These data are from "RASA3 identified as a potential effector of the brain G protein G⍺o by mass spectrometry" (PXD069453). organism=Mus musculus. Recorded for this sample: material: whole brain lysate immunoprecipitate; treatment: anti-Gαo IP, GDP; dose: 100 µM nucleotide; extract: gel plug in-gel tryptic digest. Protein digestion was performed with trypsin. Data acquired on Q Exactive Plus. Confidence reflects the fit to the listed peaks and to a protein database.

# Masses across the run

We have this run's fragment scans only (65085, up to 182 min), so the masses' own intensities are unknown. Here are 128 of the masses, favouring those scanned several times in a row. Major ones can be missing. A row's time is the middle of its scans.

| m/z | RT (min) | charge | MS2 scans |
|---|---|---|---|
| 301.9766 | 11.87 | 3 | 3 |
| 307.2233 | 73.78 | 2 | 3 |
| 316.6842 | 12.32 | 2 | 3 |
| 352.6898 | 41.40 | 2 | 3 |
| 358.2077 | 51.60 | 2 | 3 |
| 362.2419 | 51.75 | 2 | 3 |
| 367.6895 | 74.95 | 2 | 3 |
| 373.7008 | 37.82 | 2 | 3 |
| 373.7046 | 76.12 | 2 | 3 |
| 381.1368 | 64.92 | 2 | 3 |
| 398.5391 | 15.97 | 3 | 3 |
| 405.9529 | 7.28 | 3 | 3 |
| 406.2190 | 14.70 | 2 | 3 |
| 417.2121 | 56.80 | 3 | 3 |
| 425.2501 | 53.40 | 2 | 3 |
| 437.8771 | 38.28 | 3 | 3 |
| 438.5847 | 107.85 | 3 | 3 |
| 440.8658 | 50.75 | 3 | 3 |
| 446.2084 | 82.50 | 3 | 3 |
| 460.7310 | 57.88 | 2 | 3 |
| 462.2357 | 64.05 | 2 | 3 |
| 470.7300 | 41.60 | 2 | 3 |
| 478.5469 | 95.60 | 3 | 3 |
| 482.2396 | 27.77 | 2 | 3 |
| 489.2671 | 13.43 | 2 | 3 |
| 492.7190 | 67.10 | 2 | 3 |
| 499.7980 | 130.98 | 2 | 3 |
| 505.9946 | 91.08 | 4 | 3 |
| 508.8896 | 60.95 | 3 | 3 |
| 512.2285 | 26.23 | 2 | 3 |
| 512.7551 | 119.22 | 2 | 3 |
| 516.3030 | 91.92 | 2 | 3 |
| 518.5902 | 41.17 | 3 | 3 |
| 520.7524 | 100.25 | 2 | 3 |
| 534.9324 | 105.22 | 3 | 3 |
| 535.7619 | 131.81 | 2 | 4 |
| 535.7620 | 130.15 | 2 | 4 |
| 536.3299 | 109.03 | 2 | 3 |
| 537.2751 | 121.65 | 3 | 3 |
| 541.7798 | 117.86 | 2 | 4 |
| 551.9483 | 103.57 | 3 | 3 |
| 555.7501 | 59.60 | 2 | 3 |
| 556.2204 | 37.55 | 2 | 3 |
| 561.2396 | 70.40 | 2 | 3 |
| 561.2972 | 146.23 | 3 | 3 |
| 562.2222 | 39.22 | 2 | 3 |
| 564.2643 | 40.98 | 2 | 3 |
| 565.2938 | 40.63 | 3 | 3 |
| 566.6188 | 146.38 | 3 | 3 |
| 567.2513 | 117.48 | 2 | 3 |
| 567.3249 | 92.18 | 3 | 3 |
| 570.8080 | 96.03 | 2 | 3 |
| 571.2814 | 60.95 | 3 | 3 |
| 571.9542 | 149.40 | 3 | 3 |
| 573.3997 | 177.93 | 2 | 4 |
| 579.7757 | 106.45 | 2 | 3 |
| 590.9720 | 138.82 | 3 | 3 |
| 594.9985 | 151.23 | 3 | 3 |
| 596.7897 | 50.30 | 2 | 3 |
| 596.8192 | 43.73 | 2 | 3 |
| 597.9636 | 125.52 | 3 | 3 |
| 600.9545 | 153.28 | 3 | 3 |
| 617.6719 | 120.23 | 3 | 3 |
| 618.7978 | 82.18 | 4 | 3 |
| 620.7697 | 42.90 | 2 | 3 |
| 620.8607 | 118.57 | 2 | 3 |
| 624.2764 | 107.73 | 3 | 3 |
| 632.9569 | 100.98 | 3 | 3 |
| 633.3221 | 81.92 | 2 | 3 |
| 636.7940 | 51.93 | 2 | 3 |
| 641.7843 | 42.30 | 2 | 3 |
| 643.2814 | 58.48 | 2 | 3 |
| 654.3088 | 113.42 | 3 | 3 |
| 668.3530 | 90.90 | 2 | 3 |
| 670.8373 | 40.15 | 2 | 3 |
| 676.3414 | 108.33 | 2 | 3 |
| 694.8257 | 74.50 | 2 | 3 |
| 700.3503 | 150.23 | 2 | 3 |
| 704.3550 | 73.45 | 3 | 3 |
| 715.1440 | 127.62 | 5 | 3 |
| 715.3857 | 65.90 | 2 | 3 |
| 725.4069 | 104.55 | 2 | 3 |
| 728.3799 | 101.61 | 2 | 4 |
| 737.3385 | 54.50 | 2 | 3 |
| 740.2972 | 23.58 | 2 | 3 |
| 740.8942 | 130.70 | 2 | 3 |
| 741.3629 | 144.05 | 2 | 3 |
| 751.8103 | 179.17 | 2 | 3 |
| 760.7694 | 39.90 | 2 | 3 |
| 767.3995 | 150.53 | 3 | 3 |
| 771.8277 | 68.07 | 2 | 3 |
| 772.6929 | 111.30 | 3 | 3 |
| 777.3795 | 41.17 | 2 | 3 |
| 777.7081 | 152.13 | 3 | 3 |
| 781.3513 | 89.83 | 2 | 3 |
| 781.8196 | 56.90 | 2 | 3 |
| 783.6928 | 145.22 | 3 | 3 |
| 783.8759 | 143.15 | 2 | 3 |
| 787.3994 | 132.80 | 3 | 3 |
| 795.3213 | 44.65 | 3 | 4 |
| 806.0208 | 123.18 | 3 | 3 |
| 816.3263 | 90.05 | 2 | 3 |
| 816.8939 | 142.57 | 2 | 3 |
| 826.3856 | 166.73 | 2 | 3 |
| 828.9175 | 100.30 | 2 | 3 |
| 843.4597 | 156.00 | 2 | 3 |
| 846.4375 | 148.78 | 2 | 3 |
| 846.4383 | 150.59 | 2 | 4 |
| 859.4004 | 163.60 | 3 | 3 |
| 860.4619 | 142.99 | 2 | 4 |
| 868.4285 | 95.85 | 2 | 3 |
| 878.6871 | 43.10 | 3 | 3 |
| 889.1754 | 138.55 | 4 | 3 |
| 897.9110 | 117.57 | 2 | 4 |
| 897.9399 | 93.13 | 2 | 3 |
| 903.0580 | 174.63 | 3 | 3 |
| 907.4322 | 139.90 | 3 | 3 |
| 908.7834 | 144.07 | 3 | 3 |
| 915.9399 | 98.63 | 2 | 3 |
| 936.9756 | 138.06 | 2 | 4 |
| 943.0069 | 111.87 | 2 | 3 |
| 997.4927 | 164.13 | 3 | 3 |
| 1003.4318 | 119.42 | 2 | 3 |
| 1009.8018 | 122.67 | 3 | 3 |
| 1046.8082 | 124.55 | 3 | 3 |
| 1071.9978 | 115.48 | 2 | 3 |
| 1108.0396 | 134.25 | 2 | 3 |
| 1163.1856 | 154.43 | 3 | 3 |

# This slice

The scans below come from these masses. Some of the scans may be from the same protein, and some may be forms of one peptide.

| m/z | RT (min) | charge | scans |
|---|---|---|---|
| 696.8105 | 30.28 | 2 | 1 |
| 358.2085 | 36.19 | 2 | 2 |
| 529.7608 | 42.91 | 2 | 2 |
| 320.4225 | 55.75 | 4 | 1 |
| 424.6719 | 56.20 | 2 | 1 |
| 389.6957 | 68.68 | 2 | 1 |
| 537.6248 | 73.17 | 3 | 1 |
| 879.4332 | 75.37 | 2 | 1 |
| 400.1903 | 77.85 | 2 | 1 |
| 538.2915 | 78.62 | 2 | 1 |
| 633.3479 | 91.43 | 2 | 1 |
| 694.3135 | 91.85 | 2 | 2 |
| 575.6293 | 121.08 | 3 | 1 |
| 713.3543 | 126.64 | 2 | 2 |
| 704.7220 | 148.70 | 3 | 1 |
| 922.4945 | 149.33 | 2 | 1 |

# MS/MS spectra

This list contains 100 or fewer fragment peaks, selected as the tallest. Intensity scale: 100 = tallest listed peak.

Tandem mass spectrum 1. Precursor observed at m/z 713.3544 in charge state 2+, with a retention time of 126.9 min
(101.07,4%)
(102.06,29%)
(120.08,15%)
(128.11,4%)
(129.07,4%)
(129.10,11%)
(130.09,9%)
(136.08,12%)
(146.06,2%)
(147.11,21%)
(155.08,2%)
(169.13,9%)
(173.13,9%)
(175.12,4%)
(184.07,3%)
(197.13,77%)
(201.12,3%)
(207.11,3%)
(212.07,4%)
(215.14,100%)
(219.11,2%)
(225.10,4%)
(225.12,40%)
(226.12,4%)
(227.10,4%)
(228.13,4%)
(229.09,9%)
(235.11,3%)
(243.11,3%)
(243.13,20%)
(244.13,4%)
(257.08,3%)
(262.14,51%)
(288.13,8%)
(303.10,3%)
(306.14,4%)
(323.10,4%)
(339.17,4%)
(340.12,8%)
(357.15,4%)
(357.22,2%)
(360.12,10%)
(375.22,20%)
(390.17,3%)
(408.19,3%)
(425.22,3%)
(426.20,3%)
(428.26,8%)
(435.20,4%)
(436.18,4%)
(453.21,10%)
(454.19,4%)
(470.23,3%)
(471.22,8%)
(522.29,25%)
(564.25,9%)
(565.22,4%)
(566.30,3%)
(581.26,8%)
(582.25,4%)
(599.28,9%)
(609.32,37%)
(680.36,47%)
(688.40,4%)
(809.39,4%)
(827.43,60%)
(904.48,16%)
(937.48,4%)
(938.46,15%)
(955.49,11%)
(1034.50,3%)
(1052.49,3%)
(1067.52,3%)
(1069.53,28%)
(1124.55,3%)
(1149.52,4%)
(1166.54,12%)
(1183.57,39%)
Top hit: (+27.99)-TLNNQFASFIDK, probability 0.50 or T(+27.99)LNNQFASFIDK, probability 0.10
Peak annotations for the first candidate:
* 147.11 = y(1)
* 262.14 = y(2)
* 375.22 = y(3)
* 522.29 = y(4)
* 609.32 = y(5)
* 680.36 = y(6)
* 827.43 = y(7)
* 955.49 = y(8)
* 1069.53 = y(9)
* 1183.57 = y(10)
* 243.13 = b(2)
* 471.22 = b(4)
* 599.28 = b(5)
* 129.10 = y(1)-18
* 130.09 = y(1)-17
* 244.13 = y(2)-18
* 357.22 = y(3)-18
* 937.48 = y(8)-18
* 938.46 = y(8)-17
* 1166.54 = y(10)-17
* 225.12 = b(2)-18
* 339.17 = b(3)-18
* 453.21 = b(4)-18
* 454.19 = b(4)-17
* 581.26 = b(5)-18
* 582.25 = b(5)-17
* 102.06 = a(1)
* 215.14 = a(2)
* 207.11 = internal SF-28
* 219.11 = internal FA
* 228.13 = internal LN
* 229.09 = internal NN
* 235.11 = internal SF
* 243.11 = internal NQ
* 288.13 = internal FAS-18
* 306.14 = internal FAS
* 390.17 = internal NQF
* 101.07 = imm Q
* 120.08 = imm F

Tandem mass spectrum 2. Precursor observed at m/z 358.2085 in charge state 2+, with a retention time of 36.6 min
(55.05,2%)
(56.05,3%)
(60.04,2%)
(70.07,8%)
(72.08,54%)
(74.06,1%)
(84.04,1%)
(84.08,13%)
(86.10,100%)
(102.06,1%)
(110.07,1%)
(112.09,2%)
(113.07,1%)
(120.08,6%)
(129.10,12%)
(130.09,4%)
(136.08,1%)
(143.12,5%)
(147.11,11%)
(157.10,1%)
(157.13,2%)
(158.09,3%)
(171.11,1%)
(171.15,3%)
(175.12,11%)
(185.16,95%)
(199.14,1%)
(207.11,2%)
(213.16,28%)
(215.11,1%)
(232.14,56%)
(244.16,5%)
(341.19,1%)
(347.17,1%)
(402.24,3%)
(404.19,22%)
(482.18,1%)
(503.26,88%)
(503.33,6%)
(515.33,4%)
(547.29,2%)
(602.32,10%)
Top hit: LVVGDGR, probability 0.99
Peak annotations:
* 175.12 = y(1)
* 232.14 = y(2)
* 347.17 = y(3)
* 404.19 = y(4)
* 503.26 = y(5)
* 602.32 = y(6)
* 213.16 = b(2)
* 158.09 = y(1)-17
* 215.11 = y(2)-17
* 185.16 = a(2)
* 129.10 = internal VG-28
* 157.10 = internal VG
* 171.15 = internal VV-28
* 199.14 = internal VV
* 72.08 = imm V
* 86.10 = imm L/I
* 112.09 = imm R-17

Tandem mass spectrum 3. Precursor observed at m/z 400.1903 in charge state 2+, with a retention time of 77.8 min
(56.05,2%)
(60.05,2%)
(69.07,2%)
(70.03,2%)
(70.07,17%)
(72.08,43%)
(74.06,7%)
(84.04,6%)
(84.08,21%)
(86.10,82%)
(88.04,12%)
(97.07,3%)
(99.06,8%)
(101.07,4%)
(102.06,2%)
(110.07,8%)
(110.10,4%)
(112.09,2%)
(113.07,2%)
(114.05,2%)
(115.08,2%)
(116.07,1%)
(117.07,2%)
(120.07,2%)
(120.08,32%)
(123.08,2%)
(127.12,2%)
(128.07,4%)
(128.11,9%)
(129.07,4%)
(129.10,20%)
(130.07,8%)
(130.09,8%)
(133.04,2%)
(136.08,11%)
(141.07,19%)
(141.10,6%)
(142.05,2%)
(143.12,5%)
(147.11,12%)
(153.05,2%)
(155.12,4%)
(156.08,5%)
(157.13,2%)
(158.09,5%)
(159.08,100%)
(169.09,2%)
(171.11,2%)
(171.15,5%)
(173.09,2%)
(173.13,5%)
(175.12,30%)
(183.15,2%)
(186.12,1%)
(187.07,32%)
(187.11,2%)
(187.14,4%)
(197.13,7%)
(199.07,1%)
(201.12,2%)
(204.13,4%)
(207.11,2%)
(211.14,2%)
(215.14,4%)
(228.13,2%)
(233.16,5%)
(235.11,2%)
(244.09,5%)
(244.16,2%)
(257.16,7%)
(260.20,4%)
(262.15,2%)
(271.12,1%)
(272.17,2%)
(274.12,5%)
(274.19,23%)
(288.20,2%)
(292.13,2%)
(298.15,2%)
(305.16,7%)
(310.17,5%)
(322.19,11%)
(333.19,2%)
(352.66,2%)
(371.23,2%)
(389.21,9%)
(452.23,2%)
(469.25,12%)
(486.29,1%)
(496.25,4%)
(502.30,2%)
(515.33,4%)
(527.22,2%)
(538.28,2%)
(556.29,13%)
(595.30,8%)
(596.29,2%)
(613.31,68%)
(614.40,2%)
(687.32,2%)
Top hit: DAGSFFR, probability 0.99
Peak annotations:
* 175.12 = y(1)
* 322.19 = y(2)
* 469.25 = y(3)
* 556.29 = y(4)
* 613.31 = y(5)
* 187.07 = b(2)
* 244.09 = b(3)
* 158.09 = y(1)-17
* 305.16 = y(2)-17
* 452.23 = y(3)-17
* 538.28 = y(4)-18
* 595.30 = y(5)-18
* 298.15 = y(5)-18(2+)
* 88.04 = a(1)
* 159.08 = a(2)
* 101.07 = internal AG-28
* 129.07 = internal AG
* 207.11 = internal SF-28
* 235.11 = internal SF
* 274.12 = internal GSF-18
* 292.13 = internal GSF
* 60.05 = imm S
* 112.09 = imm R-17
* 120.08 = imm F

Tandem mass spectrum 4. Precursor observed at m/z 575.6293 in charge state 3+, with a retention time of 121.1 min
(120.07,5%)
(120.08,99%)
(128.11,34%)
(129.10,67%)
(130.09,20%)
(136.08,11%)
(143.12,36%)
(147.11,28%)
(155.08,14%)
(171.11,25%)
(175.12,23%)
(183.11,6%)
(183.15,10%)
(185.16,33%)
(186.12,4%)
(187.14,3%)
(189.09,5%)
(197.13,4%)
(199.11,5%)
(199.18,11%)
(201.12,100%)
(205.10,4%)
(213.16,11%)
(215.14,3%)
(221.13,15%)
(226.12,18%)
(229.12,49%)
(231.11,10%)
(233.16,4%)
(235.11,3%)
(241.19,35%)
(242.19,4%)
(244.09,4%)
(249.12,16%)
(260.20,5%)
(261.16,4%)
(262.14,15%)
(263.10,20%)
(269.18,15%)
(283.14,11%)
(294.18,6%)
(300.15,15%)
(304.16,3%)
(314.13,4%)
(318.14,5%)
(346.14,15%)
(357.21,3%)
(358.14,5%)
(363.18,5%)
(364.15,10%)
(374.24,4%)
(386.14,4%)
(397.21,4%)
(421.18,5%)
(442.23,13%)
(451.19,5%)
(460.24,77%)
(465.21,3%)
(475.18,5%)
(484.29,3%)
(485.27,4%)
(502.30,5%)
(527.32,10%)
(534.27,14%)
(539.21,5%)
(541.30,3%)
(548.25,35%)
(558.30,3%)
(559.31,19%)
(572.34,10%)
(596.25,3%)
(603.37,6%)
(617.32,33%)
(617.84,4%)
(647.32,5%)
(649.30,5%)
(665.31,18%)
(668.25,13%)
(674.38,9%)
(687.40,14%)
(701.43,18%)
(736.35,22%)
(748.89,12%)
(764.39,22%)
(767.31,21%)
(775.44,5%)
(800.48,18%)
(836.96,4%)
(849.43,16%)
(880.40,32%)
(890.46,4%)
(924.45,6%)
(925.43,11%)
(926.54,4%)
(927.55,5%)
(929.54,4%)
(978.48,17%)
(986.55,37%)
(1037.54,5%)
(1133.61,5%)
Top hit: VEFDTFGELKVPTDK, probability 0.99
Peak annotations:
* 147.11 = y(1)
* 262.14 = y(2)
* 363.18 = y(3)
* 460.24 = y(4)
* 559.31 = y(5)
* 687.40 = y(6)
* 800.48 = y(7)
* 929.54 = y(8)
* 986.55 = y(9)
* 1133.61 = y(10)
* 617.84 = y(11)(2+)
* 748.89 = y(13)(2+)
* 229.12 = b(2)
* 129.10 = y(1)-18
* 130.09 = y(1)-17
* 442.23 = y(4)-18
* 541.30 = y(5)-18
* 485.27 = y(9)-17(2+)
* 201.12 = a(2)
* 300.15 = internal GEL
* 314.13 = internal PTD
* 346.14 = internal FDT-18
* 364.15 = internal FDT
* 120.08 = imm F
Looks chimeric with: KGVLFGVPGAFTPGC(+57.02)SK, charge 3, m/z 574.64; its peaks: b(2) 186.12, y(4) 451.19, y(5) 548.25, y(6) 649.30, b(7) 701.43, b(10) 926.54

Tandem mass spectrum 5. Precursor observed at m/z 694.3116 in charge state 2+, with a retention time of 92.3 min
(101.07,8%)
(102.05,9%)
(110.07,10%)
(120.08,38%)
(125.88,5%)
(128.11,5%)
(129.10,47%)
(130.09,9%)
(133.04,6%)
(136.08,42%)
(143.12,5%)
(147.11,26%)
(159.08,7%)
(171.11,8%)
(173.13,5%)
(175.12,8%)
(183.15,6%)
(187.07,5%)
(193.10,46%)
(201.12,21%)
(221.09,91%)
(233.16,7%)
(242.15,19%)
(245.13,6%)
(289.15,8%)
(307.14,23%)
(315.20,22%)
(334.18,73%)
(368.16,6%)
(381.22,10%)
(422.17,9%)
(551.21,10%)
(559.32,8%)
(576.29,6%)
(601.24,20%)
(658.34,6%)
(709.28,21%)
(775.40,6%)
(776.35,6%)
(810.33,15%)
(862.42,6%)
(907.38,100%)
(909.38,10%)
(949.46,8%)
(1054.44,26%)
Top hit: GYLFPTSAEDC(+57.02)K, probability 0.99
Peak annotations:
* 147.11 = y(1)
* 307.14 = y(2)
* 422.17 = y(3)
* 551.21 = y(4)
* 709.28 = y(6)
* 810.33 = y(7)
* 907.38 = y(8)
* 1054.44 = y(9)
* 221.09 = b(2)
* 334.18 = b(3)
* 129.10 = y(1)-18
* 130.09 = y(1)-17
* 193.10 = a(2)
* 159.08 = internal SA
* 245.13 = internal FP
* 601.24 = internal PTSAED
* 102.05 = imm E
* 120.08 = imm F
* 133.04 = imm C(cam)
* 136.08 = imm Y

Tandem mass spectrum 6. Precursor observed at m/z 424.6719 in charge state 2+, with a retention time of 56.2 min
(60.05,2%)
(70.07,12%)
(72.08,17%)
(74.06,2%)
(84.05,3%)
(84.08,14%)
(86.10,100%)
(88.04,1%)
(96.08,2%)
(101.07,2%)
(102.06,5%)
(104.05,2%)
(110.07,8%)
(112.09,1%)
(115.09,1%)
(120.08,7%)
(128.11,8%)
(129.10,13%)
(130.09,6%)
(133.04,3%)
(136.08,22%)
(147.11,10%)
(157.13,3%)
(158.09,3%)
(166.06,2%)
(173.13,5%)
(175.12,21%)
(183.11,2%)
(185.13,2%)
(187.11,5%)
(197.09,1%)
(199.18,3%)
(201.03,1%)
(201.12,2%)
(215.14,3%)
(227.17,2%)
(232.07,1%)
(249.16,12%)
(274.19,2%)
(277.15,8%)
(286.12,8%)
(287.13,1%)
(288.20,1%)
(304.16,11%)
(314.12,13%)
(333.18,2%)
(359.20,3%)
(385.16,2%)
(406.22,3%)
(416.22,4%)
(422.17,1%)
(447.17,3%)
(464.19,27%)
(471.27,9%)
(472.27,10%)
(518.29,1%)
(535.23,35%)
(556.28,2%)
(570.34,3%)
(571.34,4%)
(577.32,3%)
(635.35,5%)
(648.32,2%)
Top hit: C(+39.99)GLAC(+57.02)ER, probability 0.70
Peak annotations:
* 175.12 = y(1)
* 304.16 = y(2)
* 464.19 = y(3)
* 535.23 = y(4)
* 201.03 = b(2)
* 314.12 = b(3)
* 385.16 = b(4)
* 158.09 = y(1)-17
* 287.13 = y(2)-17
* 447.17 = y(3)-17
* 286.12 = a(3)
* 157.13 = internal LA-28
* 185.13 = internal LA
* 232.07 = internal AC(+57.02)
* 84.05 = imm E-18
* 86.10 = imm L/I
* 102.06 = imm E
* 112.09 = imm R-17
* 133.04 = imm C(cam)

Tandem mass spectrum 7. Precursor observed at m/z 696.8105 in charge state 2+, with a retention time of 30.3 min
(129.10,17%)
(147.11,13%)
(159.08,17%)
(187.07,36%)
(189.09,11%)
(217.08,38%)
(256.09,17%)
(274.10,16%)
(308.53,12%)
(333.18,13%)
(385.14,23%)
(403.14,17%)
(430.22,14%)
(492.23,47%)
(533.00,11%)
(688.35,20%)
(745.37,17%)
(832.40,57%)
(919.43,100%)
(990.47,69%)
Top hit: ADSEASSGPVTEDK, probability 0.99
Peak annotations:
* 147.11 = y(1)
* 492.23 = y(4)
* 688.35 = y(6)
* 745.37 = y(7)
* 832.40 = y(8)
* 919.43 = y(9)
* 990.47 = y(10)
* 187.07 = b(2)
* 274.10 = b(3)
* 403.14 = b(4)
* 129.10 = y(1)-18
* 256.09 = b(3)-18
* 385.14 = b(4)-18
* 159.08 = a(2)
* 189.09 = internal SE-28
* 217.08 = internal SE

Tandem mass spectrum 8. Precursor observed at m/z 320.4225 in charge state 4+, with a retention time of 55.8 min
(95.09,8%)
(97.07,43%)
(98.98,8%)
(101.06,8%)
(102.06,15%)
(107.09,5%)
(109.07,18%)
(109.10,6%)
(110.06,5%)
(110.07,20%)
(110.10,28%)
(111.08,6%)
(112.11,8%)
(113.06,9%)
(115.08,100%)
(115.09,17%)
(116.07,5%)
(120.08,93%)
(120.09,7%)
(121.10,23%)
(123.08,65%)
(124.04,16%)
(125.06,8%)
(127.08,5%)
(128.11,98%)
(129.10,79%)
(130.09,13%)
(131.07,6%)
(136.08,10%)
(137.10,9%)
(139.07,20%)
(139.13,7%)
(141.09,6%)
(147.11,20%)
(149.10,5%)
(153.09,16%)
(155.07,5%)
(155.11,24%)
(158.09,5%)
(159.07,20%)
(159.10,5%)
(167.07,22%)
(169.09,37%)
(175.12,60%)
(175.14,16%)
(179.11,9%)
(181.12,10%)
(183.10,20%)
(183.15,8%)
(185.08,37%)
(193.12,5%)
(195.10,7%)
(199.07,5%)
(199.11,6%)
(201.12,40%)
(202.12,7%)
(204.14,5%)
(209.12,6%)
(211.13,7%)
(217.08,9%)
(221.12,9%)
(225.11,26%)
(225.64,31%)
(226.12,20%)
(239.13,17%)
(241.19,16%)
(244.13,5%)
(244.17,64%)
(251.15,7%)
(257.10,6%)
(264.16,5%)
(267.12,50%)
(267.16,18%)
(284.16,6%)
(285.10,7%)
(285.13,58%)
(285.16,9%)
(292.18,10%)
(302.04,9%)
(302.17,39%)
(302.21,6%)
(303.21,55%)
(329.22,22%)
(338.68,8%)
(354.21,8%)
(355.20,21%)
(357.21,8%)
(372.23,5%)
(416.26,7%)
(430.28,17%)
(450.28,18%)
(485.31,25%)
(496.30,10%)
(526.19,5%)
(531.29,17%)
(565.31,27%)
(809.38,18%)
Top hit: LKDIDEDFKR, probability 0.99
Peak annotations:
* 175.12 = y(1)
* 303.21 = y(2)
* 450.28 = y(3)
* 225.64 = y(3)(2+)
* 565.31 = y(4)
* 809.38 = y(6)
* 357.21 = b(3)
* 158.09 = y(1)-17
* 338.68 = y(5)-18(2+)
* 284.16 = b(5)-18(2+)
* 329.22 = a(3)
* 102.06 = imm E
* 120.08 = imm F

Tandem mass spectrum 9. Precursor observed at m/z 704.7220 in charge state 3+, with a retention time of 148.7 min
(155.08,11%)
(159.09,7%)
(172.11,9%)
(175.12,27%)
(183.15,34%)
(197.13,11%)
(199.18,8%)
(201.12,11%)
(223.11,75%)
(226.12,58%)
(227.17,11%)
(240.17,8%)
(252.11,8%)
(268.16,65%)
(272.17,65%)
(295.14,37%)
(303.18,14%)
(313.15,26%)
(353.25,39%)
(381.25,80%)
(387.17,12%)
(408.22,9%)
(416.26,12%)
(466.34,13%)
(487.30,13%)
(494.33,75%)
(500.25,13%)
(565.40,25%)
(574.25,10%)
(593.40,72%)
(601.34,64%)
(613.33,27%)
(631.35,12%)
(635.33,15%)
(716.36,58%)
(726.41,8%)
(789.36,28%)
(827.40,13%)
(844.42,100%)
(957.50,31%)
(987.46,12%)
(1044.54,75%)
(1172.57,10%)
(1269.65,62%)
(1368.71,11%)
Top hit: SYPGLLIVPQSIQDNALQR, probability 0.99
Peak annotations:
* 175.12 = y(1)
* 303.18 = y(2)
* 416.26 = y(3)
* 487.30 = y(4)
* 601.34 = y(5)
* 716.36 = y(6)
* 844.42 = y(7)
* 957.50 = y(8)
* 1044.54 = y(9)
* 1269.65 = y(11)
* 635.33 = y(11)(2+)
* 1368.71 = y(12)
* 631.35 = b(6)
* 827.40 = y(7)-17
* 387.17 = b(4)-18
* 500.25 = b(5)-18
* 613.33 = b(6)-18
* 726.41 = b(7)-18
* 223.11 = a(2)
* 155.08 = internal PG
* 197.13 = internal VP
* 199.18 = internal LL-28
* 201.12 = internal SI
* 226.12 = internal PQ
* 227.17 = internal LL
* 268.16 = internal PGL
* 295.14 = internal PQS-18
* 313.15 = internal PQS
* 381.25 = internal PGLL
* 494.33 = internal PGLLI
* 593.40 = internal PGLLIV

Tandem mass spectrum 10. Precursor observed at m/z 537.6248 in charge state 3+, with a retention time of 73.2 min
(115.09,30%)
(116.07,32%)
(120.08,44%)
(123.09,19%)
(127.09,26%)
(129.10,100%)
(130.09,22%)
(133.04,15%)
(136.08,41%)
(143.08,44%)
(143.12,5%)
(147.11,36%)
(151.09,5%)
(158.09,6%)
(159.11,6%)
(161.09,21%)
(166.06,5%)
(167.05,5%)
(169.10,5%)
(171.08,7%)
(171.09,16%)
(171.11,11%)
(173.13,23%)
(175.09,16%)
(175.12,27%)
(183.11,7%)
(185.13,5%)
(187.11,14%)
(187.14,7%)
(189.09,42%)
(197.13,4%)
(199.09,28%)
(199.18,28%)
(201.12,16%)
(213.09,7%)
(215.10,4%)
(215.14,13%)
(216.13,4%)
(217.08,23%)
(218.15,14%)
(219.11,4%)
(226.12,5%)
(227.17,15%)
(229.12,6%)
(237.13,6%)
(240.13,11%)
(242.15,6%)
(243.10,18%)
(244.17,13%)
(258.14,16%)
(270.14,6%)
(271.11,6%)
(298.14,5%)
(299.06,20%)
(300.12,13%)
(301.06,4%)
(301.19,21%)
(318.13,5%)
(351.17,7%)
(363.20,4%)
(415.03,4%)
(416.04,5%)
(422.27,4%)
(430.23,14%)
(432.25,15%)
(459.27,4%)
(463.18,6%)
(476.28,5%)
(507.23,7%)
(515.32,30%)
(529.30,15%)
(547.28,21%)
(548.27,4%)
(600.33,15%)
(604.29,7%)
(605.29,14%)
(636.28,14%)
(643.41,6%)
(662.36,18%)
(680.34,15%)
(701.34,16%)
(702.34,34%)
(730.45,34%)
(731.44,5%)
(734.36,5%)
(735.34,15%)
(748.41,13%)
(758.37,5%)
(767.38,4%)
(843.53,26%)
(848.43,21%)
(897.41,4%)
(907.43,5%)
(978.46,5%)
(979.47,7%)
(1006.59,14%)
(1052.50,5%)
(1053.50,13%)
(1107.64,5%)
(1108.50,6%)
Top hit: STVSETYLSKPSIAK, probability 0.99
Peak annotations:
* 147.11 = y(1)
* 218.15 = y(2)
* 515.32 = y(5)
* 643.41 = y(6)
* 730.45 = y(7)
* 843.53 = y(8)
* 422.27 = y(8)(2+)
* 1006.59 = y(9)
* 1107.64 = y(10)
* 662.36 = y(12)(2+)
* 189.09 = b(2)
* 129.10 = y(1)-18
* 130.09 = y(1)-17
* 201.12 = y(2)-17
* 171.08 = b(2)-18
* 270.14 = b(3)-18
* 161.09 = a(2)
* 300.12 = internal SET-18
* 318.13 = internal SET
* 136.08 = imm Y

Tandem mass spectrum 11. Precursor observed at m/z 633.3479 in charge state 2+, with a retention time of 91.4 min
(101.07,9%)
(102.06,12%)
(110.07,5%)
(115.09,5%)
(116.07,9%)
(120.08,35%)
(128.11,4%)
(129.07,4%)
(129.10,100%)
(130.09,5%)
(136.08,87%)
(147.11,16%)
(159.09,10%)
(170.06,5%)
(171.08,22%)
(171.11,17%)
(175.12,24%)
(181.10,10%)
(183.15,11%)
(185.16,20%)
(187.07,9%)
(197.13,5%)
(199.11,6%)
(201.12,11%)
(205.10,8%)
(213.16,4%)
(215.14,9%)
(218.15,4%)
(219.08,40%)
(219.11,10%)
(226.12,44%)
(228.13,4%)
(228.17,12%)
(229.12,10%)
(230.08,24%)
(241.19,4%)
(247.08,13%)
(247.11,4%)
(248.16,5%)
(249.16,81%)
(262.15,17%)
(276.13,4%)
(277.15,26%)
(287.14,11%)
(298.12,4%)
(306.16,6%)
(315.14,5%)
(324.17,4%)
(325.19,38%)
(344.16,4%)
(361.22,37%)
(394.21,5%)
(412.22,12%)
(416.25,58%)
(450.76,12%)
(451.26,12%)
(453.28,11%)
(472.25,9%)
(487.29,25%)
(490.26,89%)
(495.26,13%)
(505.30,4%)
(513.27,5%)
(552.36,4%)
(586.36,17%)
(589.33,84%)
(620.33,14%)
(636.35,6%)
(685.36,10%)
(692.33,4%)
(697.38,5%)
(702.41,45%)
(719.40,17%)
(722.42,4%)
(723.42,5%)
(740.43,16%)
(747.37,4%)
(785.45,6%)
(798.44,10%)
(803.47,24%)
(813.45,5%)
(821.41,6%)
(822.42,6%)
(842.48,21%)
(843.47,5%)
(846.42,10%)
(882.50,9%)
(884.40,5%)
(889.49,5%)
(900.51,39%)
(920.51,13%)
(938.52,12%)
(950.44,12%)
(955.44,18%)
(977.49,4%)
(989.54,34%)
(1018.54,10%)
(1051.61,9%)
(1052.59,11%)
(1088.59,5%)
Top hit: YIFGAQVAPATK, probability 0.99
Peak annotations:
* 147.11 = y(1)
* 248.16 = y(2)
* 416.25 = y(4)
* 487.29 = y(5)
* 586.36 = y(6)
* 785.45 = y(8)
* 842.48 = y(9)
* 989.54 = y(10)
* 277.15 = b(2)
* 1018.54 = b(10)
* 129.10 = y(1)-18
* 130.09 = y(1)-17
* 697.38 = y(7)-17
* 249.16 = a(2)
* 276.13 = internal FGA
* 101.07 = imm Q
* 120.08 = imm F
* 136.08 = imm Y

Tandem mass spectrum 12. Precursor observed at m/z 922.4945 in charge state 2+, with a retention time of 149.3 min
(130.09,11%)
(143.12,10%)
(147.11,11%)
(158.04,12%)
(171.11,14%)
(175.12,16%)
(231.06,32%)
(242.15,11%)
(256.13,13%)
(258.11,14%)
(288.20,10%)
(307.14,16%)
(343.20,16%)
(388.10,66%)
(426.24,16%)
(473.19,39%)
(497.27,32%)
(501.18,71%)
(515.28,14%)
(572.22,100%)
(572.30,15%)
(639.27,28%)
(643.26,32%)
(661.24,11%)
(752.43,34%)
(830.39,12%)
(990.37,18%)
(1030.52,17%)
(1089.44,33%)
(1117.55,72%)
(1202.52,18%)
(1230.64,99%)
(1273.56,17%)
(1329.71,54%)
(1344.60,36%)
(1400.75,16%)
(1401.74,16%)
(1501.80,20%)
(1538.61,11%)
Top hit: AVATTAVISYDYLTSLR, probability 0.99
Peak annotations:
* 175.12 = y(1)
* 288.20 = y(2)
* 752.43 = y(6)
* 1030.52 = y(8)
* 1117.55 = y(9)
* 1230.64 = y(10)
* 1329.71 = y(11)
* 1400.75 = y(12)
* 1501.80 = y(13)
* 171.11 = b(2)
* 242.15 = b(3)
* 343.20 = b(4)
* 515.28 = b(6)
* 426.24 = b(5)-18
* 497.27 = b(6)-18
* 143.12 = a(2)
* 1401.74 = y(12) iso1

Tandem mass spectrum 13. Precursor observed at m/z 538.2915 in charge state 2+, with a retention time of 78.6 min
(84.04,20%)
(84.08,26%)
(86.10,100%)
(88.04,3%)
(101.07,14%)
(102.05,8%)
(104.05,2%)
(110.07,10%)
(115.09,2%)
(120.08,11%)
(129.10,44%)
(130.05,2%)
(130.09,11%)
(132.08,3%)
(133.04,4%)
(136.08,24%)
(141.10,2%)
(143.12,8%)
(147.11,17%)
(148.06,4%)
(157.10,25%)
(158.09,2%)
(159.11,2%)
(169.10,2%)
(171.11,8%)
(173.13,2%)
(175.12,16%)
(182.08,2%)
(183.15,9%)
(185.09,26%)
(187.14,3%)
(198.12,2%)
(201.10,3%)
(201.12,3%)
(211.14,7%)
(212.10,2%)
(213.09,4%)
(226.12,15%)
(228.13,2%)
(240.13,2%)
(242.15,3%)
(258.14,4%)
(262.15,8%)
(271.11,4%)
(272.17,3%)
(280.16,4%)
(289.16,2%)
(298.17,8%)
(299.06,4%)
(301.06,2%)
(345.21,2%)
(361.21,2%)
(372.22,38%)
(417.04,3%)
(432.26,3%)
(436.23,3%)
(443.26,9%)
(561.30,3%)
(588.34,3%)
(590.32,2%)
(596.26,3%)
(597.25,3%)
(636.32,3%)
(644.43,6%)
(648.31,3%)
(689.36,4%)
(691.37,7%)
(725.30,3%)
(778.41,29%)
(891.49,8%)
Top hit: SPLSTFAPQK, probability 0.99
Peak annotations:
* 147.11 = y(1)
* 372.22 = y(3)
* 443.26 = y(4)
* 590.32 = y(5)
* 691.37 = y(6)
* 778.41 = y(7)
* 891.49 = y(8)
* 185.09 = b(2)
* 298.17 = b(3)
* 129.10 = y(1)-18
* 130.09 = y(1)-17
* 258.14 = y(2)-17
* 280.16 = b(3)-18
* 157.10 = a(2)
* 141.10 = internal AP-28
* 169.10 = internal AP
* 173.13 = internal LS-28
* 183.15 = internal PL-28
* 198.12 = internal PQ-28
* 201.12 = internal LS
* 211.14 = internal PL
* 226.12 = internal PQ
* 84.04 = imm Q-17
* 84.08 = imm K-17
* 86.10 = imm L/I
* 101.07 = imm Q
* 120.08 = imm F

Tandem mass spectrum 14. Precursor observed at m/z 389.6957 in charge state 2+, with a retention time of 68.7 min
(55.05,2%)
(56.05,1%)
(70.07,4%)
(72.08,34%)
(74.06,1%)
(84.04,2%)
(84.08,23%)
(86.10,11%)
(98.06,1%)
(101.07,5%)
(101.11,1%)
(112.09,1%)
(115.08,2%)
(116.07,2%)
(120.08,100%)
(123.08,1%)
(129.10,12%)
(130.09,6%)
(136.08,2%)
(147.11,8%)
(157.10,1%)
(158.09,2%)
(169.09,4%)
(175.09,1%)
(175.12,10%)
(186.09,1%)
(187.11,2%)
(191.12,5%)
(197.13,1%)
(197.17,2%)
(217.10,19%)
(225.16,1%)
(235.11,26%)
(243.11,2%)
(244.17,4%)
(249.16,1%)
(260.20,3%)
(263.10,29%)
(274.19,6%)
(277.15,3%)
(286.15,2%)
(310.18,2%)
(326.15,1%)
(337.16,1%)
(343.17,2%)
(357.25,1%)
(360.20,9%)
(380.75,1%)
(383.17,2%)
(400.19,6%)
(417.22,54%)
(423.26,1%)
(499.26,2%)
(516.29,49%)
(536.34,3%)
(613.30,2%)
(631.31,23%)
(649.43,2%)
Top hit: unidentified

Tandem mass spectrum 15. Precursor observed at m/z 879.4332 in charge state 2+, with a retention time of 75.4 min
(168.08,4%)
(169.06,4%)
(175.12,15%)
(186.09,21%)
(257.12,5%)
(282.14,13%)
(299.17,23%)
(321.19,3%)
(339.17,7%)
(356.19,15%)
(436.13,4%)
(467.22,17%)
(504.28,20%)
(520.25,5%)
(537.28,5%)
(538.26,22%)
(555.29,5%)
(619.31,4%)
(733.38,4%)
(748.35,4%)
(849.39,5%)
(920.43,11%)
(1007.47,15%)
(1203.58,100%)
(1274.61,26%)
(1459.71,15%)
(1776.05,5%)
Top hit: QGIGQAPVSATEDSEIR, probability 0.99
Peak annotations:
* 175.12 = y(1)
* 504.28 = y(4)
* 619.31 = y(5)
* 748.35 = y(6)
* 849.39 = y(7)
* 920.43 = y(8)
* 1007.47 = y(9)
* 1203.58 = y(11)
* 1274.61 = y(12)
* 1459.71 = y(14)
* 186.09 = b(2)
* 299.17 = b(3)
* 356.19 = b(4)
* 555.29 = b(6)
* 168.08 = b(2)-18
* 169.06 = b(2)-17
* 282.14 = b(3)-17
* 339.17 = b(4)-17
* 467.22 = b(5)-17
* 537.28 = b(6)-18
* 538.26 = b(6)-17
* 257.12 = internal GQA

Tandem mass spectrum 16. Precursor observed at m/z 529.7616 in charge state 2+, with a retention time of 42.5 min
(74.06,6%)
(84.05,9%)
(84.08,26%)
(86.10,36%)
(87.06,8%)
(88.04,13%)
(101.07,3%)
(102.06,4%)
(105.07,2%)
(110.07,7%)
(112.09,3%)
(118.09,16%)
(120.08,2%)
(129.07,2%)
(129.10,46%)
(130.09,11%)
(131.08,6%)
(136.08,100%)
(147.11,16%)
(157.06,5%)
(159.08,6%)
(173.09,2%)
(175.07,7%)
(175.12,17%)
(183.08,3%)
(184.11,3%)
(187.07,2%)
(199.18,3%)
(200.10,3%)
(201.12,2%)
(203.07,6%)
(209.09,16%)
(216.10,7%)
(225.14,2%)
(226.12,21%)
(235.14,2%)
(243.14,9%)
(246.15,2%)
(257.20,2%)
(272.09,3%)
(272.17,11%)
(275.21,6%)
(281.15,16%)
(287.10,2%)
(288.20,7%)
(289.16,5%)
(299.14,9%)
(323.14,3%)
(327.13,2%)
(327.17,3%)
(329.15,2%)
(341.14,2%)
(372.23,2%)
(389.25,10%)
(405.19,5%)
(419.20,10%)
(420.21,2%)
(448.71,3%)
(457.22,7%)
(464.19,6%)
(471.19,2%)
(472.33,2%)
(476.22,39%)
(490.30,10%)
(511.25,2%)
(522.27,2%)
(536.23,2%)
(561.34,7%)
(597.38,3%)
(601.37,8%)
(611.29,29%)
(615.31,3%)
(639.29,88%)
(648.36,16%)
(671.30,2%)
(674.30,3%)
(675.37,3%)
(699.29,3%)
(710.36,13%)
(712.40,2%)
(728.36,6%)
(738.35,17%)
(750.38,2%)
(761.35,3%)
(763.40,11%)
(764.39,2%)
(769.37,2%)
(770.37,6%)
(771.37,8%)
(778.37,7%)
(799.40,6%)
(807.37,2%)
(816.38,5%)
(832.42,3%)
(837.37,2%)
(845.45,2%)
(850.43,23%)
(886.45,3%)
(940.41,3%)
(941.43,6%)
Top hit: NKDKEYYV, probability 0.90
Peak annotations:
* 118.09 = y(1)
* 281.15 = y(2)
* 816.38 = y(6)
* 243.14 = b(2)
* 615.31 = b(5)
* 778.37 = b(6)
* 941.43 = b(7)
* 225.14 = b(2)-18
* 226.12 = b(2)-17
* 341.14 = b(3)-17
* 761.35 = b(6)-17
* 87.06 = a(1)
* 750.38 = a(6)
* 372.23 = internal KDK
* 536.23 = internal DKEY
* 84.05 = imm E-18
* 84.08 = imm K-17
* 88.04 = imm D
* 102.06 = imm E
* 136.08 = imm Y

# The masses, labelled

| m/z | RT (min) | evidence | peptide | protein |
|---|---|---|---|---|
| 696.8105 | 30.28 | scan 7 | ADSEASSGPVTEDK | Srgap1 |
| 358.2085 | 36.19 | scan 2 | LVVGDGR | Pcmt1 |
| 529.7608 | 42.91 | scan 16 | NKDKEYYV | Nrxn1 (or a close relative) |
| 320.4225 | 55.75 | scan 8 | LKDIDEDFKR | Atl2 |
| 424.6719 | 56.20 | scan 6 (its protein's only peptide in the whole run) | C(+39.99)GLAC(+57.02)ER (uncertain) | Perp, if the peptide is right (rests on one peptide) |
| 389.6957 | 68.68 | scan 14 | unknown | - |
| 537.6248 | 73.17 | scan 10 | STVSETYLSKPSIAK | Srgap1 |
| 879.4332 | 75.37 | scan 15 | QGIGQAPVSATEDSEIR | Adck1 |
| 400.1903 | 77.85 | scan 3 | DAGSFFR | Adck1 |
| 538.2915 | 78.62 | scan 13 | SPLSTFAPQK | Pcdh9 |
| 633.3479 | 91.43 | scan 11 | YIFGAQVAPATK | Pcdh9 |
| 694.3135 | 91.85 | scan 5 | GYLFPTSAEDC(+57.02)K | Dhcr7 |
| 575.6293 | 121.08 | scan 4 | VEFDTFGELKVPTDK | Fh |
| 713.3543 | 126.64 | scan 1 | (+27.99)-TLNNQFASFIDK (only a guess) | - |
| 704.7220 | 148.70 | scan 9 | SYPGLLIVPQSIQDNALQR | Sbf1 |
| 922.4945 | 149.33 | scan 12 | AVATTAVISYDYLTSLR | Adck1 |

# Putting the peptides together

- Scans 3, 12 and 15: 3 peptides of AarF domain-containing protein kinase 1 (Adck1, Q9D0L4). These scans cover residues 42-58, 391-407 and 472-478 of its 525 residues.
- Scans 7 and 10: 2 peptides of SLIT-ROBO Rho GTPase-activating protein 1 (Srgap1, Q91Z69). These scans cover residues 413-427 and 791-804 of its 1062 residues.
- Scans 11 and 13: 2 peptides of Protocadherin 9 (Pcdh9, F8VPK8). These scans cover residues 289-300 and 1156-1165 of its 1237 residues.